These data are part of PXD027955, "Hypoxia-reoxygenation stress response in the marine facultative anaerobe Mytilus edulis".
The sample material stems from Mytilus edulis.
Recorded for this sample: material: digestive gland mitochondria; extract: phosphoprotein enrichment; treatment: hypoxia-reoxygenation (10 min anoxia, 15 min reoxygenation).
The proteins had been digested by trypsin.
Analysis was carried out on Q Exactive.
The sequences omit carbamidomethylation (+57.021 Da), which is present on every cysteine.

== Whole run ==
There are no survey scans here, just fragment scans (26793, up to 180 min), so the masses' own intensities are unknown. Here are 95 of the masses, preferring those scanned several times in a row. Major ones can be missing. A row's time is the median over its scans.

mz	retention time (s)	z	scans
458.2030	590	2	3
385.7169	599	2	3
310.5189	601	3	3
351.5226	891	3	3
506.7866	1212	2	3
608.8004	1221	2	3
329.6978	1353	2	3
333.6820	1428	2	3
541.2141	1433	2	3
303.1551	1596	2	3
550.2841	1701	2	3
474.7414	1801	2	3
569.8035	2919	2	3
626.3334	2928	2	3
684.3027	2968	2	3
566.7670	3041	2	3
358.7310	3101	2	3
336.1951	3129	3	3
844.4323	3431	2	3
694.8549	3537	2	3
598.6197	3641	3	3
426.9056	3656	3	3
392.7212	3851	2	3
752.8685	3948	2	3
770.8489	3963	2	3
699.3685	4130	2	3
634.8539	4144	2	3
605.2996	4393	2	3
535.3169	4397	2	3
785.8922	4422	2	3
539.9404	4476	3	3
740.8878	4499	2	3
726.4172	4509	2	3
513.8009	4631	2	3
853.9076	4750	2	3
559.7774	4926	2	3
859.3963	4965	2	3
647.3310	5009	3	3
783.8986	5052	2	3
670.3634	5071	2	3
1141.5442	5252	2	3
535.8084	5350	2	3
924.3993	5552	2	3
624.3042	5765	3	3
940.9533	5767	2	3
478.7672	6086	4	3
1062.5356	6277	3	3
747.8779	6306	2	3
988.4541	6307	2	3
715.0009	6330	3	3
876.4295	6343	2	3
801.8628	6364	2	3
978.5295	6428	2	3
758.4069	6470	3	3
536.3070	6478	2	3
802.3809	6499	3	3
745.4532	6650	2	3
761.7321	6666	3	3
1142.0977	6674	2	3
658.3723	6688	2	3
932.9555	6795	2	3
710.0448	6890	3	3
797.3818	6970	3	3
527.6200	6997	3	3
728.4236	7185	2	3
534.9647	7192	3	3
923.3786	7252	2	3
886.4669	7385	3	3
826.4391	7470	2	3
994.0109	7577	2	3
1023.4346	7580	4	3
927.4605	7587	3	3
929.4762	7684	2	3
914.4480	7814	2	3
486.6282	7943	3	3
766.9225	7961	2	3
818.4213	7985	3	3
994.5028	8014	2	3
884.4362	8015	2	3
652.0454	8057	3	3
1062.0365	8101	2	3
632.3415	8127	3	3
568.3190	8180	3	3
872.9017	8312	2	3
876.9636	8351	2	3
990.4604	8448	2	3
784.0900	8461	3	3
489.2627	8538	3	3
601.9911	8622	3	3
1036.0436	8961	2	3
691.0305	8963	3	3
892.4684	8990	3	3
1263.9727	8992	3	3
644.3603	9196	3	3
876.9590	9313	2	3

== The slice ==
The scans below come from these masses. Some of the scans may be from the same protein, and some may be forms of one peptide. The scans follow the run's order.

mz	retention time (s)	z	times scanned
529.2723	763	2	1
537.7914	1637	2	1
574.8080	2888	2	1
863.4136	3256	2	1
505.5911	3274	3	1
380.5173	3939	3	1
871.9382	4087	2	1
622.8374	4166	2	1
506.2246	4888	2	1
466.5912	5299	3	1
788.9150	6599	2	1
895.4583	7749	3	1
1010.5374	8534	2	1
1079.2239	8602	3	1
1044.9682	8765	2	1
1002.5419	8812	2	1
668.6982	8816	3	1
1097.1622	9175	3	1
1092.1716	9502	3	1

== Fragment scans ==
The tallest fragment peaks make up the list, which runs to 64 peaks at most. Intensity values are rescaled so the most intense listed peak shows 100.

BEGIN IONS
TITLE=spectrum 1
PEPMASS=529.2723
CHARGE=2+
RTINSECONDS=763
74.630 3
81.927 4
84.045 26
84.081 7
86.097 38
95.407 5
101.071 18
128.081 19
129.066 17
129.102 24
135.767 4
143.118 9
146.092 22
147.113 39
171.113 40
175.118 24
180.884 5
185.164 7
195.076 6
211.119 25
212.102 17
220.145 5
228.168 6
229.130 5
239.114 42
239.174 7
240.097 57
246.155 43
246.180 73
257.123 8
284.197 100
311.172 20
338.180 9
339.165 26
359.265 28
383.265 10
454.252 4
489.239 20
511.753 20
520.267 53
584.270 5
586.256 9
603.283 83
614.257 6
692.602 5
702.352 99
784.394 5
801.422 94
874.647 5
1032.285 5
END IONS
Call: QQVVNNEAR
Certainty: 0.99
Assigned peaks:
175.118,y(1)
246.155,y(2)
489.239,y(4)
603.283,y(5)
702.352,y(6)
801.422,y(7)
257.123,b(2)
586.256,y(5)-NH3
784.394,y(7)-NH3
239.114,b(2)-H2O
240.097,b(2)-NH3
338.180,b(3)-H2O
339.165,b(3)-NH3
101.071,a(1)
229.130,a(2)
520.267,p-H2O++
84.045,E-H2O immonium

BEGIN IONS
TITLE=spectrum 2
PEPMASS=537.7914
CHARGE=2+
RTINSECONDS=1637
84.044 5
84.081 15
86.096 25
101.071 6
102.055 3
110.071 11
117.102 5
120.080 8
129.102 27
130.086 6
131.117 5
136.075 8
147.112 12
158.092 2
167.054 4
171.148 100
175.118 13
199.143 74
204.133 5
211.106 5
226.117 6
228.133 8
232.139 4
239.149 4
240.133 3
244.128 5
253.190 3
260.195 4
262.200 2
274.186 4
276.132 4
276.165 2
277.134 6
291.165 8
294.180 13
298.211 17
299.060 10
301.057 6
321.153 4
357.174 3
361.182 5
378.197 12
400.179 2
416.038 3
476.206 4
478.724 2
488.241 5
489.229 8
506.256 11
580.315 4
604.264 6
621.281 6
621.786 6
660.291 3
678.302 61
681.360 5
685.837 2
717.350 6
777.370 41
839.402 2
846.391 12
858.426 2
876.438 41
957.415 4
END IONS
Call: VVVVGDQSSGK
Certainty: 0.99
Assigned peaks:
147.112,y(1)
204.133,y(2)
291.165,y(3)
378.197,y(4)
506.256,y(5)
621.281,y(6)
678.302,y(7)
777.370,y(8)
876.438,y(9)
199.143,b(2)
298.211,b(3)
129.102,y(1)-H2O
130.086,y(1)-NH3
488.241,y(5)-H2O
489.229,y(5)-NH3
660.291,y(7)-H2O
858.426,y(9)-H2O
171.148,a(2)
400.179,internal VGDQ
84.044,Q-NH3 immonium
84.081,K-NH3 immonium
101.071,Q immonium

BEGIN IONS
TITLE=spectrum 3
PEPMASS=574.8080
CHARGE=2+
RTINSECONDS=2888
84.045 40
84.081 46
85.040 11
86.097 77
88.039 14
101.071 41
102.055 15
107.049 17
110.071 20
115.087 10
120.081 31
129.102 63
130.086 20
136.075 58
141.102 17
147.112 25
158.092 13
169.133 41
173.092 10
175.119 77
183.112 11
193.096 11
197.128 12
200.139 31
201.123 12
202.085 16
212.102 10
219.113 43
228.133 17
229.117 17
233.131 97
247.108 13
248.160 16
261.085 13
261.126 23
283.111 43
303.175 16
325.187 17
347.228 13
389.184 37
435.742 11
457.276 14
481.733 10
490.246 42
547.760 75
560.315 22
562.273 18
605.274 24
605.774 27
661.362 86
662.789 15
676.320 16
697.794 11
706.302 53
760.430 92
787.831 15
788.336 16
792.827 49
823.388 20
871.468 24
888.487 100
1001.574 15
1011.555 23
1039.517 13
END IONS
Call: M[Oxidation]LQVTSNALR
Certainty: 0.99
Assigned peaks:
175.119,y(1)
560.315,y(5)
661.362,y(6)
760.430,y(7)
888.487,y(8)
1001.574,y(9)
261.126,b(2)
389.184,b(3)
158.092,y(1)-NH3
871.468,y(8)-NH3
435.742,y(8)-H2O++
197.128,b(2)-CH4SO
325.187,b(3)-CH4SO
233.131,a(2)
84.045,Q-NH3 immonium
86.097,L/I immonium
101.071,Q immonium

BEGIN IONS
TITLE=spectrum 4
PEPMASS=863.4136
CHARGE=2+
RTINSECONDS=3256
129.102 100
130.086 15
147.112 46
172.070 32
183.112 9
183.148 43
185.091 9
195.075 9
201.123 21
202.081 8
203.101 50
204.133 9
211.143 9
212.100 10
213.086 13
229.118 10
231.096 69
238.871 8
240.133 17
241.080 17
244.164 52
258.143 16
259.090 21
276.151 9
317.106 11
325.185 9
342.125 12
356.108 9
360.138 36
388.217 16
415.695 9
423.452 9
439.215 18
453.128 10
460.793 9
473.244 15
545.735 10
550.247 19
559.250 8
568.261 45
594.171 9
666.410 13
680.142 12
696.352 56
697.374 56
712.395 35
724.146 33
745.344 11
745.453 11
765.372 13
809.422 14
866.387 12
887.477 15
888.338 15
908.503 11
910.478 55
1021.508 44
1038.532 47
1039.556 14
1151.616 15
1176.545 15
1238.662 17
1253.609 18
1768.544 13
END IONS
Call: GNSNDSIQTIKEYEK
Certainty: 0.99
Assigned peaks:
147.112,y(1)
276.151,y(2)
439.215,y(3)
568.261,y(4)
696.352,y(5)
809.422,y(6)
910.478,y(7)
1038.532,y(8)
1151.616,y(9)
1238.662,y(10)
172.070,b(2)
129.102,y(1)-H2O
130.086,y(1)-NH3
258.143,y(2)-H2O
550.247,y(4)-H2O
1021.508,y(8)-NH3
317.106,internal SND

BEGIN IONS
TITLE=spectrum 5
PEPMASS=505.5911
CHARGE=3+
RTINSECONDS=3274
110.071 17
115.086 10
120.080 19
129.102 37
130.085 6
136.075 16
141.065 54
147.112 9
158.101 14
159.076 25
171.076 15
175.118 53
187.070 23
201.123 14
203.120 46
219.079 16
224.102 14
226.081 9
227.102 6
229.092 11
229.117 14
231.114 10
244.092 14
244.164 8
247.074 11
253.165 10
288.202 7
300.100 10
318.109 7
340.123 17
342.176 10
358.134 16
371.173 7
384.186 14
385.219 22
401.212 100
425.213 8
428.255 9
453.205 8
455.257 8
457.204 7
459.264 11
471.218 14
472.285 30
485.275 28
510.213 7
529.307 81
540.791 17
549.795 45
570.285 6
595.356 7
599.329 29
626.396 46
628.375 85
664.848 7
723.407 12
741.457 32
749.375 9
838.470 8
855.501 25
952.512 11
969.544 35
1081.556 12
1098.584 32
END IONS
Call: ADMVENNLVKPER
Certainty: 0.99
Assigned peaks:
175.118,y(1)
401.212,y(3)
529.307,y(4)
628.375,y(5)
741.457,y(6)
855.501,y(7)
428.255,y(7)++
969.544,y(8)
485.275,y(8)++
1098.584,y(9)
549.795,y(9)++
599.329,y(10)++
664.848,y(11)++
187.070,b(2)
318.109,b(3)
384.186,y(3)-NH3
838.470,y(7)-NH3
952.512,y(8)-NH3
1081.556,y(9)-NH3
540.791,y(9)-H2O++
300.100,b(3)-H2O
159.076,a(2)
201.123,internal VE-CO
203.120,internal MV-CO
219.079,internal DM-CO
226.081,internal EN-H2O
227.102,internal PE
229.092,internal NN
229.117,internal VE
231.114,internal MV
244.092,internal EN
247.074,internal DM
340.123,internal ENN-H2O
342.176,internal NNL
358.134,internal ENN
457.204,internal VENN
471.218,internal ENNL
Another precursor seems to contribute: LRDPLQLR (2+, m/z 505.81): y(2) 288.202, b(3) 385.219, b(5) 595.356, y(5) 626.396, b(6) 723.407

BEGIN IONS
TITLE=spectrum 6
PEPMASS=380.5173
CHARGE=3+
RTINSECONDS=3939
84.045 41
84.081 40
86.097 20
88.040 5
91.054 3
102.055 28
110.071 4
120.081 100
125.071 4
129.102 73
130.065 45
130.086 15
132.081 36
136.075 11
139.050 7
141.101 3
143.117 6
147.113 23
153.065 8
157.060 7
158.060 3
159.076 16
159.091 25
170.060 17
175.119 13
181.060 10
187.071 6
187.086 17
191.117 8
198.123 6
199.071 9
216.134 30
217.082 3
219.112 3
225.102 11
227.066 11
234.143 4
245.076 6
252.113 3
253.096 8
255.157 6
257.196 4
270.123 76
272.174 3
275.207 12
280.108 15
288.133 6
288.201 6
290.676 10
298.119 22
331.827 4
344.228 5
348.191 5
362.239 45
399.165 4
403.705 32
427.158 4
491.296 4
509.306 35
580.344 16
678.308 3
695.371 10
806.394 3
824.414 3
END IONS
Call: EWEDAFSKK
Certainty: 0.99
Assigned peaks:
147.113,y(1)
275.207,y(2)
362.239,y(3)
509.306,y(4)
255.157,y(4)++
580.344,y(5)
290.676,y(5)++
695.371,y(6)
348.191,y(6)++
824.414,y(7)
129.102,y(1)-H2O
130.086,y(1)-NH3
257.196,y(2)-H2O
344.228,y(3)-H2O
491.296,y(4)-H2O
403.705,y(7)-H2O++
298.119,b(2)-H2O
427.158,b(3)-H2O
102.055,a(1)
288.133,a(2)
159.076,internal DA-CO
187.071,internal DA
191.117,internal AF-CO
198.123,internal SK-H2O
216.134,internal SK
217.082,internal ED-CO
219.112,internal AF
227.066,internal ED-H2O
245.076,internal ED
84.045,E-H2O immonium
84.081,K-NH3 immonium
88.040,D immonium
120.081,F immonium
159.091,W immonium

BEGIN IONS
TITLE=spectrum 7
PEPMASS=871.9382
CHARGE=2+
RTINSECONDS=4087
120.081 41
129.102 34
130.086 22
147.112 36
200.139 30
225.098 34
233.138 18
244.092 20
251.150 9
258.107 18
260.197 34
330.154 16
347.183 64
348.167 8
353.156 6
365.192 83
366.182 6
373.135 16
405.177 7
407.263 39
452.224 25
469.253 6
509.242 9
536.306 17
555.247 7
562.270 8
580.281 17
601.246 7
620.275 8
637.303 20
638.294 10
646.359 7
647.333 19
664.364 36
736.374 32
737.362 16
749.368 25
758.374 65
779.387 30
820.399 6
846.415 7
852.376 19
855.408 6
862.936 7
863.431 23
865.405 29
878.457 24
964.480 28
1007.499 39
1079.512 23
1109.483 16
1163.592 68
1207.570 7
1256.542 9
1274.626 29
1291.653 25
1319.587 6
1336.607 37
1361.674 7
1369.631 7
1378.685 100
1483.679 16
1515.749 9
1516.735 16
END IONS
Call: NLHSQGVEVDQEFIK
Certainty: 0.99
Assigned peaks:
147.112,y(1)
260.197,y(2)
407.263,y(3)
536.306,y(4)
664.364,y(5)
779.387,y(6)
878.457,y(7)
1007.499,y(8)
1163.592,y(10)
1291.653,y(11)
1378.685,y(12)
1515.749,y(13)
758.374,y(13)++
365.192,b(3)
452.224,b(4)
580.281,b(5)
637.303,b(6)
736.374,b(7)
865.405,b(8)
964.480,b(9)
1079.512,b(10)
1207.570,b(11)
1336.607,b(12)
1483.679,b(13)
129.102,y(1)-H2O
130.086,y(1)-NH3
646.359,y(5)-H2O
647.333,y(5)-NH3
1274.626,y(11)-NH3
749.368,y(13)-H2O++
347.183,b(3)-H2O
348.167,b(3)-NH3
562.270,b(5)-H2O
620.275,b(6)-NH3
1319.587,b(12)-NH3
200.139,a(2)
862.936,p-H2O++
863.431,p-NH3++
225.098,internal HS
244.092,internal DQ
251.150,internal LH
258.107,internal QE
353.156,internal HSQ
373.135,internal DQE
405.177,internal QEF
120.081,F immonium

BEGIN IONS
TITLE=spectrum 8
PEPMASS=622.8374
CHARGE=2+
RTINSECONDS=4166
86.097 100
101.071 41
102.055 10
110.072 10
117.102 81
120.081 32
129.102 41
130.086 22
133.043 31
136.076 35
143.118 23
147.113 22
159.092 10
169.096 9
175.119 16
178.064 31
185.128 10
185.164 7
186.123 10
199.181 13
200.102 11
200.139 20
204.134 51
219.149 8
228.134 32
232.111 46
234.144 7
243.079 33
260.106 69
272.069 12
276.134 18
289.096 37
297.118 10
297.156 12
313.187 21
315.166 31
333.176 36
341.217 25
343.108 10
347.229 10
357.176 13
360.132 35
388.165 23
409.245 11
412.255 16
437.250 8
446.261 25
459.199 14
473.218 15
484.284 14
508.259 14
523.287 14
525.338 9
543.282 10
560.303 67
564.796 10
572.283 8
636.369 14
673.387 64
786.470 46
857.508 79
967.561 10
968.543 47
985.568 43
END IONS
Call: VCQALINIEGK
Certainty: 0.99
Assigned peaks:
147.113,y(1)
204.134,y(2)
333.176,y(3)
446.261,y(4)
560.303,y(5)
673.387,y(6)
786.470,y(7)
857.508,y(8)
985.568,y(9)
260.106,b(2)
388.165,b(3)
459.199,b(4)
572.283,b(5)
129.102,y(1)-H2O
130.086,y(1)-NH3
186.123,y(2)-H2O
315.166,y(3)-H2O
543.282,y(5)-NH3
967.561,y(9)-H2O
968.543,y(9)-NH3
484.284,y(9)-H2O++
232.111,a(2)
185.128,internal AL
200.102,internal QA
200.139,internal IN-CO
228.134,internal IN
289.096,internal CQ
313.187,internal QAL
341.217,internal LIN
357.176,internal NIE
360.132,internal CQA
412.255,internal ALIN
473.218,internal CQAL
86.097,L/I immonium
101.071,Q immonium
102.055,E immonium
133.043,C(cam) immonium

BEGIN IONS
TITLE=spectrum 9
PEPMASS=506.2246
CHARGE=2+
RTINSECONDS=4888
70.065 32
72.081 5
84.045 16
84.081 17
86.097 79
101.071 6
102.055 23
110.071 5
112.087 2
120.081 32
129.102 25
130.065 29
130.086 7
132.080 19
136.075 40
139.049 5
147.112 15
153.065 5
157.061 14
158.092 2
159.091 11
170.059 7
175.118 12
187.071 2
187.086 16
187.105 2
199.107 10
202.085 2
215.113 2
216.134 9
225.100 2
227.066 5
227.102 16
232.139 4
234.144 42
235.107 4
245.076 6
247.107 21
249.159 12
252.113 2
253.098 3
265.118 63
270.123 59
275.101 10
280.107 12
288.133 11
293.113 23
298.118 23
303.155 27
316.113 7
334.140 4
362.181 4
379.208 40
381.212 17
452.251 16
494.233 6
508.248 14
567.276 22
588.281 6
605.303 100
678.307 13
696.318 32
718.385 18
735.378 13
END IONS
Against scan 6, this peptide measures about 128.10 Da lighter. Shared peaks include scan 6's y(1). Moved by the same mass: scan 6's y(3) to 234.144 (y(2) here), y(4) to 381.212 (y(3) here), y(5) to 452.251 (y(4) here), y(6) to 567.276 (y(5) here), y(7) to 696.318 (y(6) here).
Call: EWEDAFSK
Certainty: 0.99
Assigned peaks:
147.112,y(1)
234.144,y(2)
381.212,y(3)
452.251,y(4)
567.276,y(5)
696.318,y(6)
129.102,y(1)-H2O
130.086,y(1)-NH3
216.134,y(2)-H2O
678.307,y(6)-H2O
298.118,b(2)-H2O
102.055,a(1)
288.133,a(2)
316.113,internal EDA
334.140,internal DAF
84.045,E-H2O immonium
84.081,K-NH3 immonium
120.081,F immonium
159.091,W immonium

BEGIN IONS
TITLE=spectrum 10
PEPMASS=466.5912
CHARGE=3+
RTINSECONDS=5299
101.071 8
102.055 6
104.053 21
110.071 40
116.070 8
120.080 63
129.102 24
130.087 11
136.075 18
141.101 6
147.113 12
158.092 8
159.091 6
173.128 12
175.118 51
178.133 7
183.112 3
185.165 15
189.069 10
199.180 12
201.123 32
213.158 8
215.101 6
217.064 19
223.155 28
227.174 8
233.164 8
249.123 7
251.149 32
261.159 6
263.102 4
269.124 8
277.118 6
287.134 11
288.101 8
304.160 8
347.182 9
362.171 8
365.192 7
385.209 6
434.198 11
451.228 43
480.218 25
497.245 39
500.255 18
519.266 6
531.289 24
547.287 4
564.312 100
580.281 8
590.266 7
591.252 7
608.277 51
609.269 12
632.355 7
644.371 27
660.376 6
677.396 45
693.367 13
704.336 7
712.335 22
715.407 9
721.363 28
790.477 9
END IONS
Call: HINDQLILFER
Certainty: 0.99
Assigned peaks:
175.118,y(1)
304.160,y(2)
451.228,y(3)
564.312,y(4)
677.396,y(5)
790.477,y(6)
251.149,b(2)
365.192,b(3)
480.218,b(4)
608.277,b(5)
721.363,b(6)
158.092,y(1)-NH3
287.134,y(2)-NH3
434.198,y(3)-NH3
547.287,y(4)-NH3
660.376,y(5)-NH3
347.182,b(3)-H2O
590.266,b(5)-H2O
591.252,b(5)-NH3
704.336,b(6)-NH3
223.155,a(2)
580.281,a(5)
693.367,a(6)
199.180,internal LI-CO
227.174,internal LI
233.164,internal LF-CO
249.123,internal FE-CO
261.159,internal LF
277.118,internal FE
101.071,Q immonium
102.055,E immonium
110.071,H immonium
120.080,F immonium

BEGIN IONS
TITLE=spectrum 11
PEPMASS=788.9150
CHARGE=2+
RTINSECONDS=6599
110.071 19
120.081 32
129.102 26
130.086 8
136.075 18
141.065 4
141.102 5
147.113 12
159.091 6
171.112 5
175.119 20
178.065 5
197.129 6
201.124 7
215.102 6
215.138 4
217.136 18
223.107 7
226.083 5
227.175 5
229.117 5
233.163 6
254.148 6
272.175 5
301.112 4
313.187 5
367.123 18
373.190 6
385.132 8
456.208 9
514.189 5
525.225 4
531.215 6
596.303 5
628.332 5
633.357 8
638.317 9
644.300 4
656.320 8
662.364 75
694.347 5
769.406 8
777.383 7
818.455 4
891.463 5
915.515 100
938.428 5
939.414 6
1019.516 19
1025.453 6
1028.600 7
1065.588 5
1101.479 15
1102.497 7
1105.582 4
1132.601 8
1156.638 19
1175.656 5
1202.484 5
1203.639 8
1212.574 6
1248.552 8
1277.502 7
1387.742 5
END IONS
Call: QDGTFLPGVSDSIIK
Certainty: 0.99
Assigned peaks:
147.113,y(1)
662.364,y(6)
818.455,y(8)
915.515,y(9)
1028.600,y(10)
1175.656,y(11)
301.112,b(3)
129.102,y(1)-H2O
130.086,y(1)-NH3
226.083,b(2)-H2O
385.132,b(4)-NH3
531.215,b(5)-H2O
644.300,b(6)-H2O
254.148,internal PGV
456.208,internal PGVSD
120.081,F immonium

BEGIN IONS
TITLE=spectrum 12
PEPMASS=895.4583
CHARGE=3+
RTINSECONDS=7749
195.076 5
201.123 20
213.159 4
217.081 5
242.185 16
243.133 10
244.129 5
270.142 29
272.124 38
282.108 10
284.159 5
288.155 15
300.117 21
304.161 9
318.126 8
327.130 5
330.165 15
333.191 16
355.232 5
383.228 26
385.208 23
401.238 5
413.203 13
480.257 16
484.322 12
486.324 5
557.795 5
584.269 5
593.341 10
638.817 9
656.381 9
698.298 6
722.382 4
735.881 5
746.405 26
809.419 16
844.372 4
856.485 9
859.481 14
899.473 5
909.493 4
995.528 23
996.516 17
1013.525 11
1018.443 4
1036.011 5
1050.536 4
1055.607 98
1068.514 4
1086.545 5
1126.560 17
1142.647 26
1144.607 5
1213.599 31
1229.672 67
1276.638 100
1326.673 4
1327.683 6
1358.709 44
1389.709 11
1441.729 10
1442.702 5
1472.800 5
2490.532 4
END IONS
Call: DGVLKPSTTNTQNLSMSVSELFWK with an M+2 precursor
Certainty: 0.90
Could also be: DGVLKPSTTNTQN[Deamidated]LSMSVSELFWK with an M+1 precursor, probability 0.10
The extra dalton could be deamidation or an isotope peak.
Assigned peaks, assuming the first:
333.191,y(2)
480.257,y(3)
593.341,y(4)
722.382,y(5)
809.419,y(6)
995.528,y(8)
1126.560,y(9)
1213.599,y(10)
1326.673,y(11)
272.124,b(3)
385.208,b(4)
899.473,b(9)
1013.525,b(10)
557.795,b(11)++
996.516,b(10)-NH3
244.129,a(3)
330.165,internal SEL
1327.683,y(11) isotope

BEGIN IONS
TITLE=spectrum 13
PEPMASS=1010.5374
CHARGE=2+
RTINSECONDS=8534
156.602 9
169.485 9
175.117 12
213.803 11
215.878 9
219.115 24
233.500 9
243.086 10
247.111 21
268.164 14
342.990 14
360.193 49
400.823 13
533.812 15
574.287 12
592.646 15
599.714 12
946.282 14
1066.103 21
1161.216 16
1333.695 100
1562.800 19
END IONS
Call: M[Oxidation]VLVDLPGIISTETSVMAK
Certainty: 0.60
Assigned peaks:
1333.695,y(13)
247.111,b(2)
360.193,b(3)
574.287,b(5)
219.115,a(2)
268.164,internal LPG

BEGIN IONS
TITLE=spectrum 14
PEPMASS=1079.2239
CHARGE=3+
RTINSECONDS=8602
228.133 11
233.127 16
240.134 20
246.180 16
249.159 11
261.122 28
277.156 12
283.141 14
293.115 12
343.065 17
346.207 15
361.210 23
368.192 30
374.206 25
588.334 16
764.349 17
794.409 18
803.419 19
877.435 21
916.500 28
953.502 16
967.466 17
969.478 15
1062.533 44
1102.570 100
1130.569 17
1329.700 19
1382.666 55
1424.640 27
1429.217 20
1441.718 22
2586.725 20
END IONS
Call: NAPYIFENIYLPAAQAQNLGELNTNIDVK with an M+2 precursor
Certainty: 0.85
Assigned peaks:
246.180,y(2)
361.210,y(3)
588.334,y(5)
803.419,y(7)
916.500,y(8)
1102.570,y(10)
1329.700,y(12)
283.141,b(3)
1062.533,b(9)
240.134,internal PAA
368.192,internal PAAQ
374.206,internal PYI

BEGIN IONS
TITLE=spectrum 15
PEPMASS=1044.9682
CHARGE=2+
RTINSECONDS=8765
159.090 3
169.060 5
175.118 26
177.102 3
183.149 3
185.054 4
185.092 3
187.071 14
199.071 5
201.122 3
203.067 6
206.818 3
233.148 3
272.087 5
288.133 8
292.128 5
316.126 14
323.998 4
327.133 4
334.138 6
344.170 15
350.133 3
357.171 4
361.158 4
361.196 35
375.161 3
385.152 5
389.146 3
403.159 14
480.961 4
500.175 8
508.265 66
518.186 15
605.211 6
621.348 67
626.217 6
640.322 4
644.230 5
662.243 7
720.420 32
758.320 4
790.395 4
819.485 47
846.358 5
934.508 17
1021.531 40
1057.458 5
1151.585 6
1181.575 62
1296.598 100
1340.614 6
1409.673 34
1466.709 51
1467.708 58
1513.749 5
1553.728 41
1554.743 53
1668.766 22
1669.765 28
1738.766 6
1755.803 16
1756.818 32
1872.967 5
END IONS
Call: EGFSDSGLDCSDVVLFWR
Certainty: 0.99
Assigned peaks:
175.118,y(1)
361.196,y(2)
508.265,y(3)
621.348,y(4)
720.420,y(5)
819.485,y(6)
934.508,y(7)
1021.531,y(8)
1181.575,y(9)
1296.598,y(10)
1409.673,y(11)
1466.709,y(12)
1553.728,y(13)
1668.766,y(14)
1755.803,y(15)
187.071,b(2)
334.138,b(3)
344.170,y(2)-NH3
1738.766,y(15)-NH3
169.060,b(2)-H2O
316.126,b(3)-H2O
403.159,b(4)-H2O
518.186,b(5)-H2O
605.211,b(6)-H2O
662.243,b(7)-H2O
185.054,internal SD-H2O
203.067,internal SD
292.128,internal GFS
350.133,internal FSD
389.146,internal LDC
159.090,W immonium
1467.708,y(12) isotope
1554.743,y(13) isotope
1669.765,y(14) isotope
1756.818,y(15) isotope

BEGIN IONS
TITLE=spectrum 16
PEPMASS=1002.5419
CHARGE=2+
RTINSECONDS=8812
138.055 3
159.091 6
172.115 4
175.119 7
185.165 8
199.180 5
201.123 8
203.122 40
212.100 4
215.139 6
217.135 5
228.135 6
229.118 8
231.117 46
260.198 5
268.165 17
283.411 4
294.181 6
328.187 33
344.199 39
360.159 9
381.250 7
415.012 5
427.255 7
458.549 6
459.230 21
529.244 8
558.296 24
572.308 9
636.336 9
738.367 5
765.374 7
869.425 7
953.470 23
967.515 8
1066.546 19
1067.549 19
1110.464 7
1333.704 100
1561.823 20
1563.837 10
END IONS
Call: MVLVDLPGIISTETSVMAK
Certainty: 0.99
Assigned peaks:
636.336,y(6)
765.374,y(7)
953.470,y(9)
1066.546,y(10)
1333.704,y(13)
1561.823,y(15)
231.117,b(2)
344.199,b(3)
558.296,b(5)
201.123,y(2)-NH3
203.122,a(2)
229.118,internal DL
268.165,internal LPG
328.187,internal LVD
381.250,internal LPGI
427.255,internal VLVD
1067.549,y(10) isotope

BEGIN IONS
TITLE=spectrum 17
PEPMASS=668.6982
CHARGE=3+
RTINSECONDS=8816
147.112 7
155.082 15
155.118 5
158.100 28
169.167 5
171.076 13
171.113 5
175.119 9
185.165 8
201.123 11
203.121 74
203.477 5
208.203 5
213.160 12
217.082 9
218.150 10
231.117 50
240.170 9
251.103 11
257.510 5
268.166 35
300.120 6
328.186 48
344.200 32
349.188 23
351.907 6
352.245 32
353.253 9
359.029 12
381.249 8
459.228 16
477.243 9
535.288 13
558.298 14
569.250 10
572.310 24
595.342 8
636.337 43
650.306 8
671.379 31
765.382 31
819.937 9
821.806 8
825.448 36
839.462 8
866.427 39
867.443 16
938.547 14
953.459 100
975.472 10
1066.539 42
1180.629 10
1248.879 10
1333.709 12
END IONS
The same neutral mass as scan 16, in a different charge state and at about the same time. Shared peaks include that scan's b(2), b(3), b(5), y(6), y(7), y(9), y(10) and y(13).
Call: MVLVDLPGIISTETSVMAK
Certainty: 0.99
Assigned peaks:
147.112,y(1)
218.150,y(2)
349.188,y(3)
535.288,y(5)
636.337,y(6)
765.382,y(7)
866.427,y(8)
953.459,y(9)
477.243,y(9)++
1066.539,y(10)
1333.709,y(13)
231.117,b(2)
344.200,b(3)
558.298,b(5)
671.379,b(6)
825.448,b(8)
938.547,b(9)
201.123,y(2)-NH3
203.121,a(2)
155.082,internal PG
171.113,internal GI
185.165,internal VL-CO
213.160,internal VL
268.166,internal LPG
328.186,internal LVD
381.249,internal LPGI

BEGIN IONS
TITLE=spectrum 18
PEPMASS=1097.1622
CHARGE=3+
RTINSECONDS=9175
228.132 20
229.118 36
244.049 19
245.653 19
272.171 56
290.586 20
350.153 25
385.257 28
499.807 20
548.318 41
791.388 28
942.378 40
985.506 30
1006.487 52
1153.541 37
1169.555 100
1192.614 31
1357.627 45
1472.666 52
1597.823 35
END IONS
Call: SLIDM[Oxidation]YSDVLDELSGYDSTYNTQDYLPR
Certainty: 0.90
Assigned peaks:
272.171,y(2)
385.257,y(3)
548.318,y(4)
1006.487,y(8)
1169.555,y(9)
1357.627,y(11)
1472.666,y(12)
1153.541,b(10)
229.118,internal ID

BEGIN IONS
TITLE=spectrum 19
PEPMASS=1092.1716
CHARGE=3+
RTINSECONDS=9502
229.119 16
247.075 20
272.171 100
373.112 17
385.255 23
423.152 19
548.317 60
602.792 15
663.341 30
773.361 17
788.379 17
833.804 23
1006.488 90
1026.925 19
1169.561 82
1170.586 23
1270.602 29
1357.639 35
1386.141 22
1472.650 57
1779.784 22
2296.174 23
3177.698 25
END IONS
Call: SLIDMYSDVLDELSGYDSTYNTQDYLPR with an M+1 precursor
Certainty: 0.90
Assigned peaks:
272.171,y(2)
385.255,y(3)
548.317,y(4)
663.341,y(5)
1006.488,y(8)
1169.561,y(9)
1270.602,y(10)
1357.639,y(11)
1472.650,y(12)
1779.784,y(15)
229.119,internal ID
247.075,internal DM
423.152,internal SGYD

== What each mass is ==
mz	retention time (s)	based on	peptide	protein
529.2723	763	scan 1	QQVVNNEAR	Dynamin-like GTPase OPA1, mitochondrial (A0A8S3TBF0)
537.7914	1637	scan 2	VVVVGDQSSGK	Dynamin-like GTPase OPA1, mitochondrial (A0A8S3TBF0)
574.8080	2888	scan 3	M[Oxidation]LQVTSNALR	Dynamin-like GTPase OPA1, mitochondrial (A0A8S3TBF0)
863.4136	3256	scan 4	GNSNDSIQTIKEYEK	Dynamin-like GTPase OPA1, mitochondrial (A0A8S3TBF0)
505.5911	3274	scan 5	ADMVENNLVKPER	Dynamin-like GTPase OPA1, mitochondrial (A0A8S3TBF0)
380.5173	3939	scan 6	EWEDAFSKK	Dynamin-like GTPase OPA1, mitochondrial (A0A8S3TBF0)
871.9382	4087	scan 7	NLHSQGVEVDQEFIK	Dynamin-like GTPase OPA1, mitochondrial (A0A8S3TBF0)
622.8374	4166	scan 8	VCQALINIEGK	Phosphatidylinositol-4,5-bisphosphate 4-phosphatase (A0A8S3RZQ3)
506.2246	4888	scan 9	EWEDAFSK	Dynamin-like GTPase OPA1, mitochondrial (A0A8S3TBF0)
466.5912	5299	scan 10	HINDQLILFER	glutamate carboxypeptidase II (A0A8S3TTS9)
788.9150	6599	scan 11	QDGTFLPGVSDSIIK	glutamate carboxypeptidase II (A0A8S3TTS9)
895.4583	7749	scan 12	DGVLKPSTTNTQNLSMSVSELFWK with an M+2 precursor	Dynamin-like GTPase OPA1, mitochondrial (A0A8S3TBF0)
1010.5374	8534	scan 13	M[Oxidation]VLVDLPGIISTETSVMAK (uncertain)	Dynamin-like GTPase OPA1, mitochondrial (A0A8S3TBF0), if the peptide is right
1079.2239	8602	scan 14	NAPYIFENIYLPAAQAQNLGELNTNIDVK with an M+2 precursor	Dynamin-like GTPase OPA1, mitochondrial (A0A8S3TBF0)
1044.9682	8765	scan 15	EGFSDSGLDCSDVVLFWR	Dynamin-like GTPase OPA1, mitochondrial (A0A8S3TBF0)
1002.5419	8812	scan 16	MVLVDLPGIISTETSVMAK	Dynamin-like GTPase OPA1, mitochondrial (A0A8S3TBF0)
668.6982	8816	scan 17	MVLVDLPGIISTETSVMAK	Dynamin-like GTPase OPA1, mitochondrial (A0A8S3TBF0)
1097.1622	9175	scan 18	SLIDM[Oxidation]YSDVLDELSGYDSTYNTQDYLPR	Dynamin-like GTPase OPA1, mitochondrial (A0A8S3TBF0)
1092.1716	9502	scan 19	SLIDMYSDVLDELSGYDSTYNTQDYLPR with an M+1 precursor	Dynamin-like GTPase OPA1, mitochondrial (A0A8S3TBF0)

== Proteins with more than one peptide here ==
- Scans 1, 2, 3, 4, 5, 6, 7, 9, 12, 14, 15, 16, 17, 18 and 19: 13 peptides of Dynamin-like GTPase OPA1, mitochondrial (MEDL_40727, A0A8S3TBF0). These scans cover residues 15-53, 146-164, 221-233, 258-272, 283-306, 367-375, 380-408, 573-587, 618-635 and 639-657 of its 713 residues. Scan 13 may belong here too.
- Scans 10 and 11: 2 peptides of glutamate carboxypeptidase II (MEDL_49716, A0A8S3TTS9). These scans cover residues 56-70 and 686-696 of its 784 residues.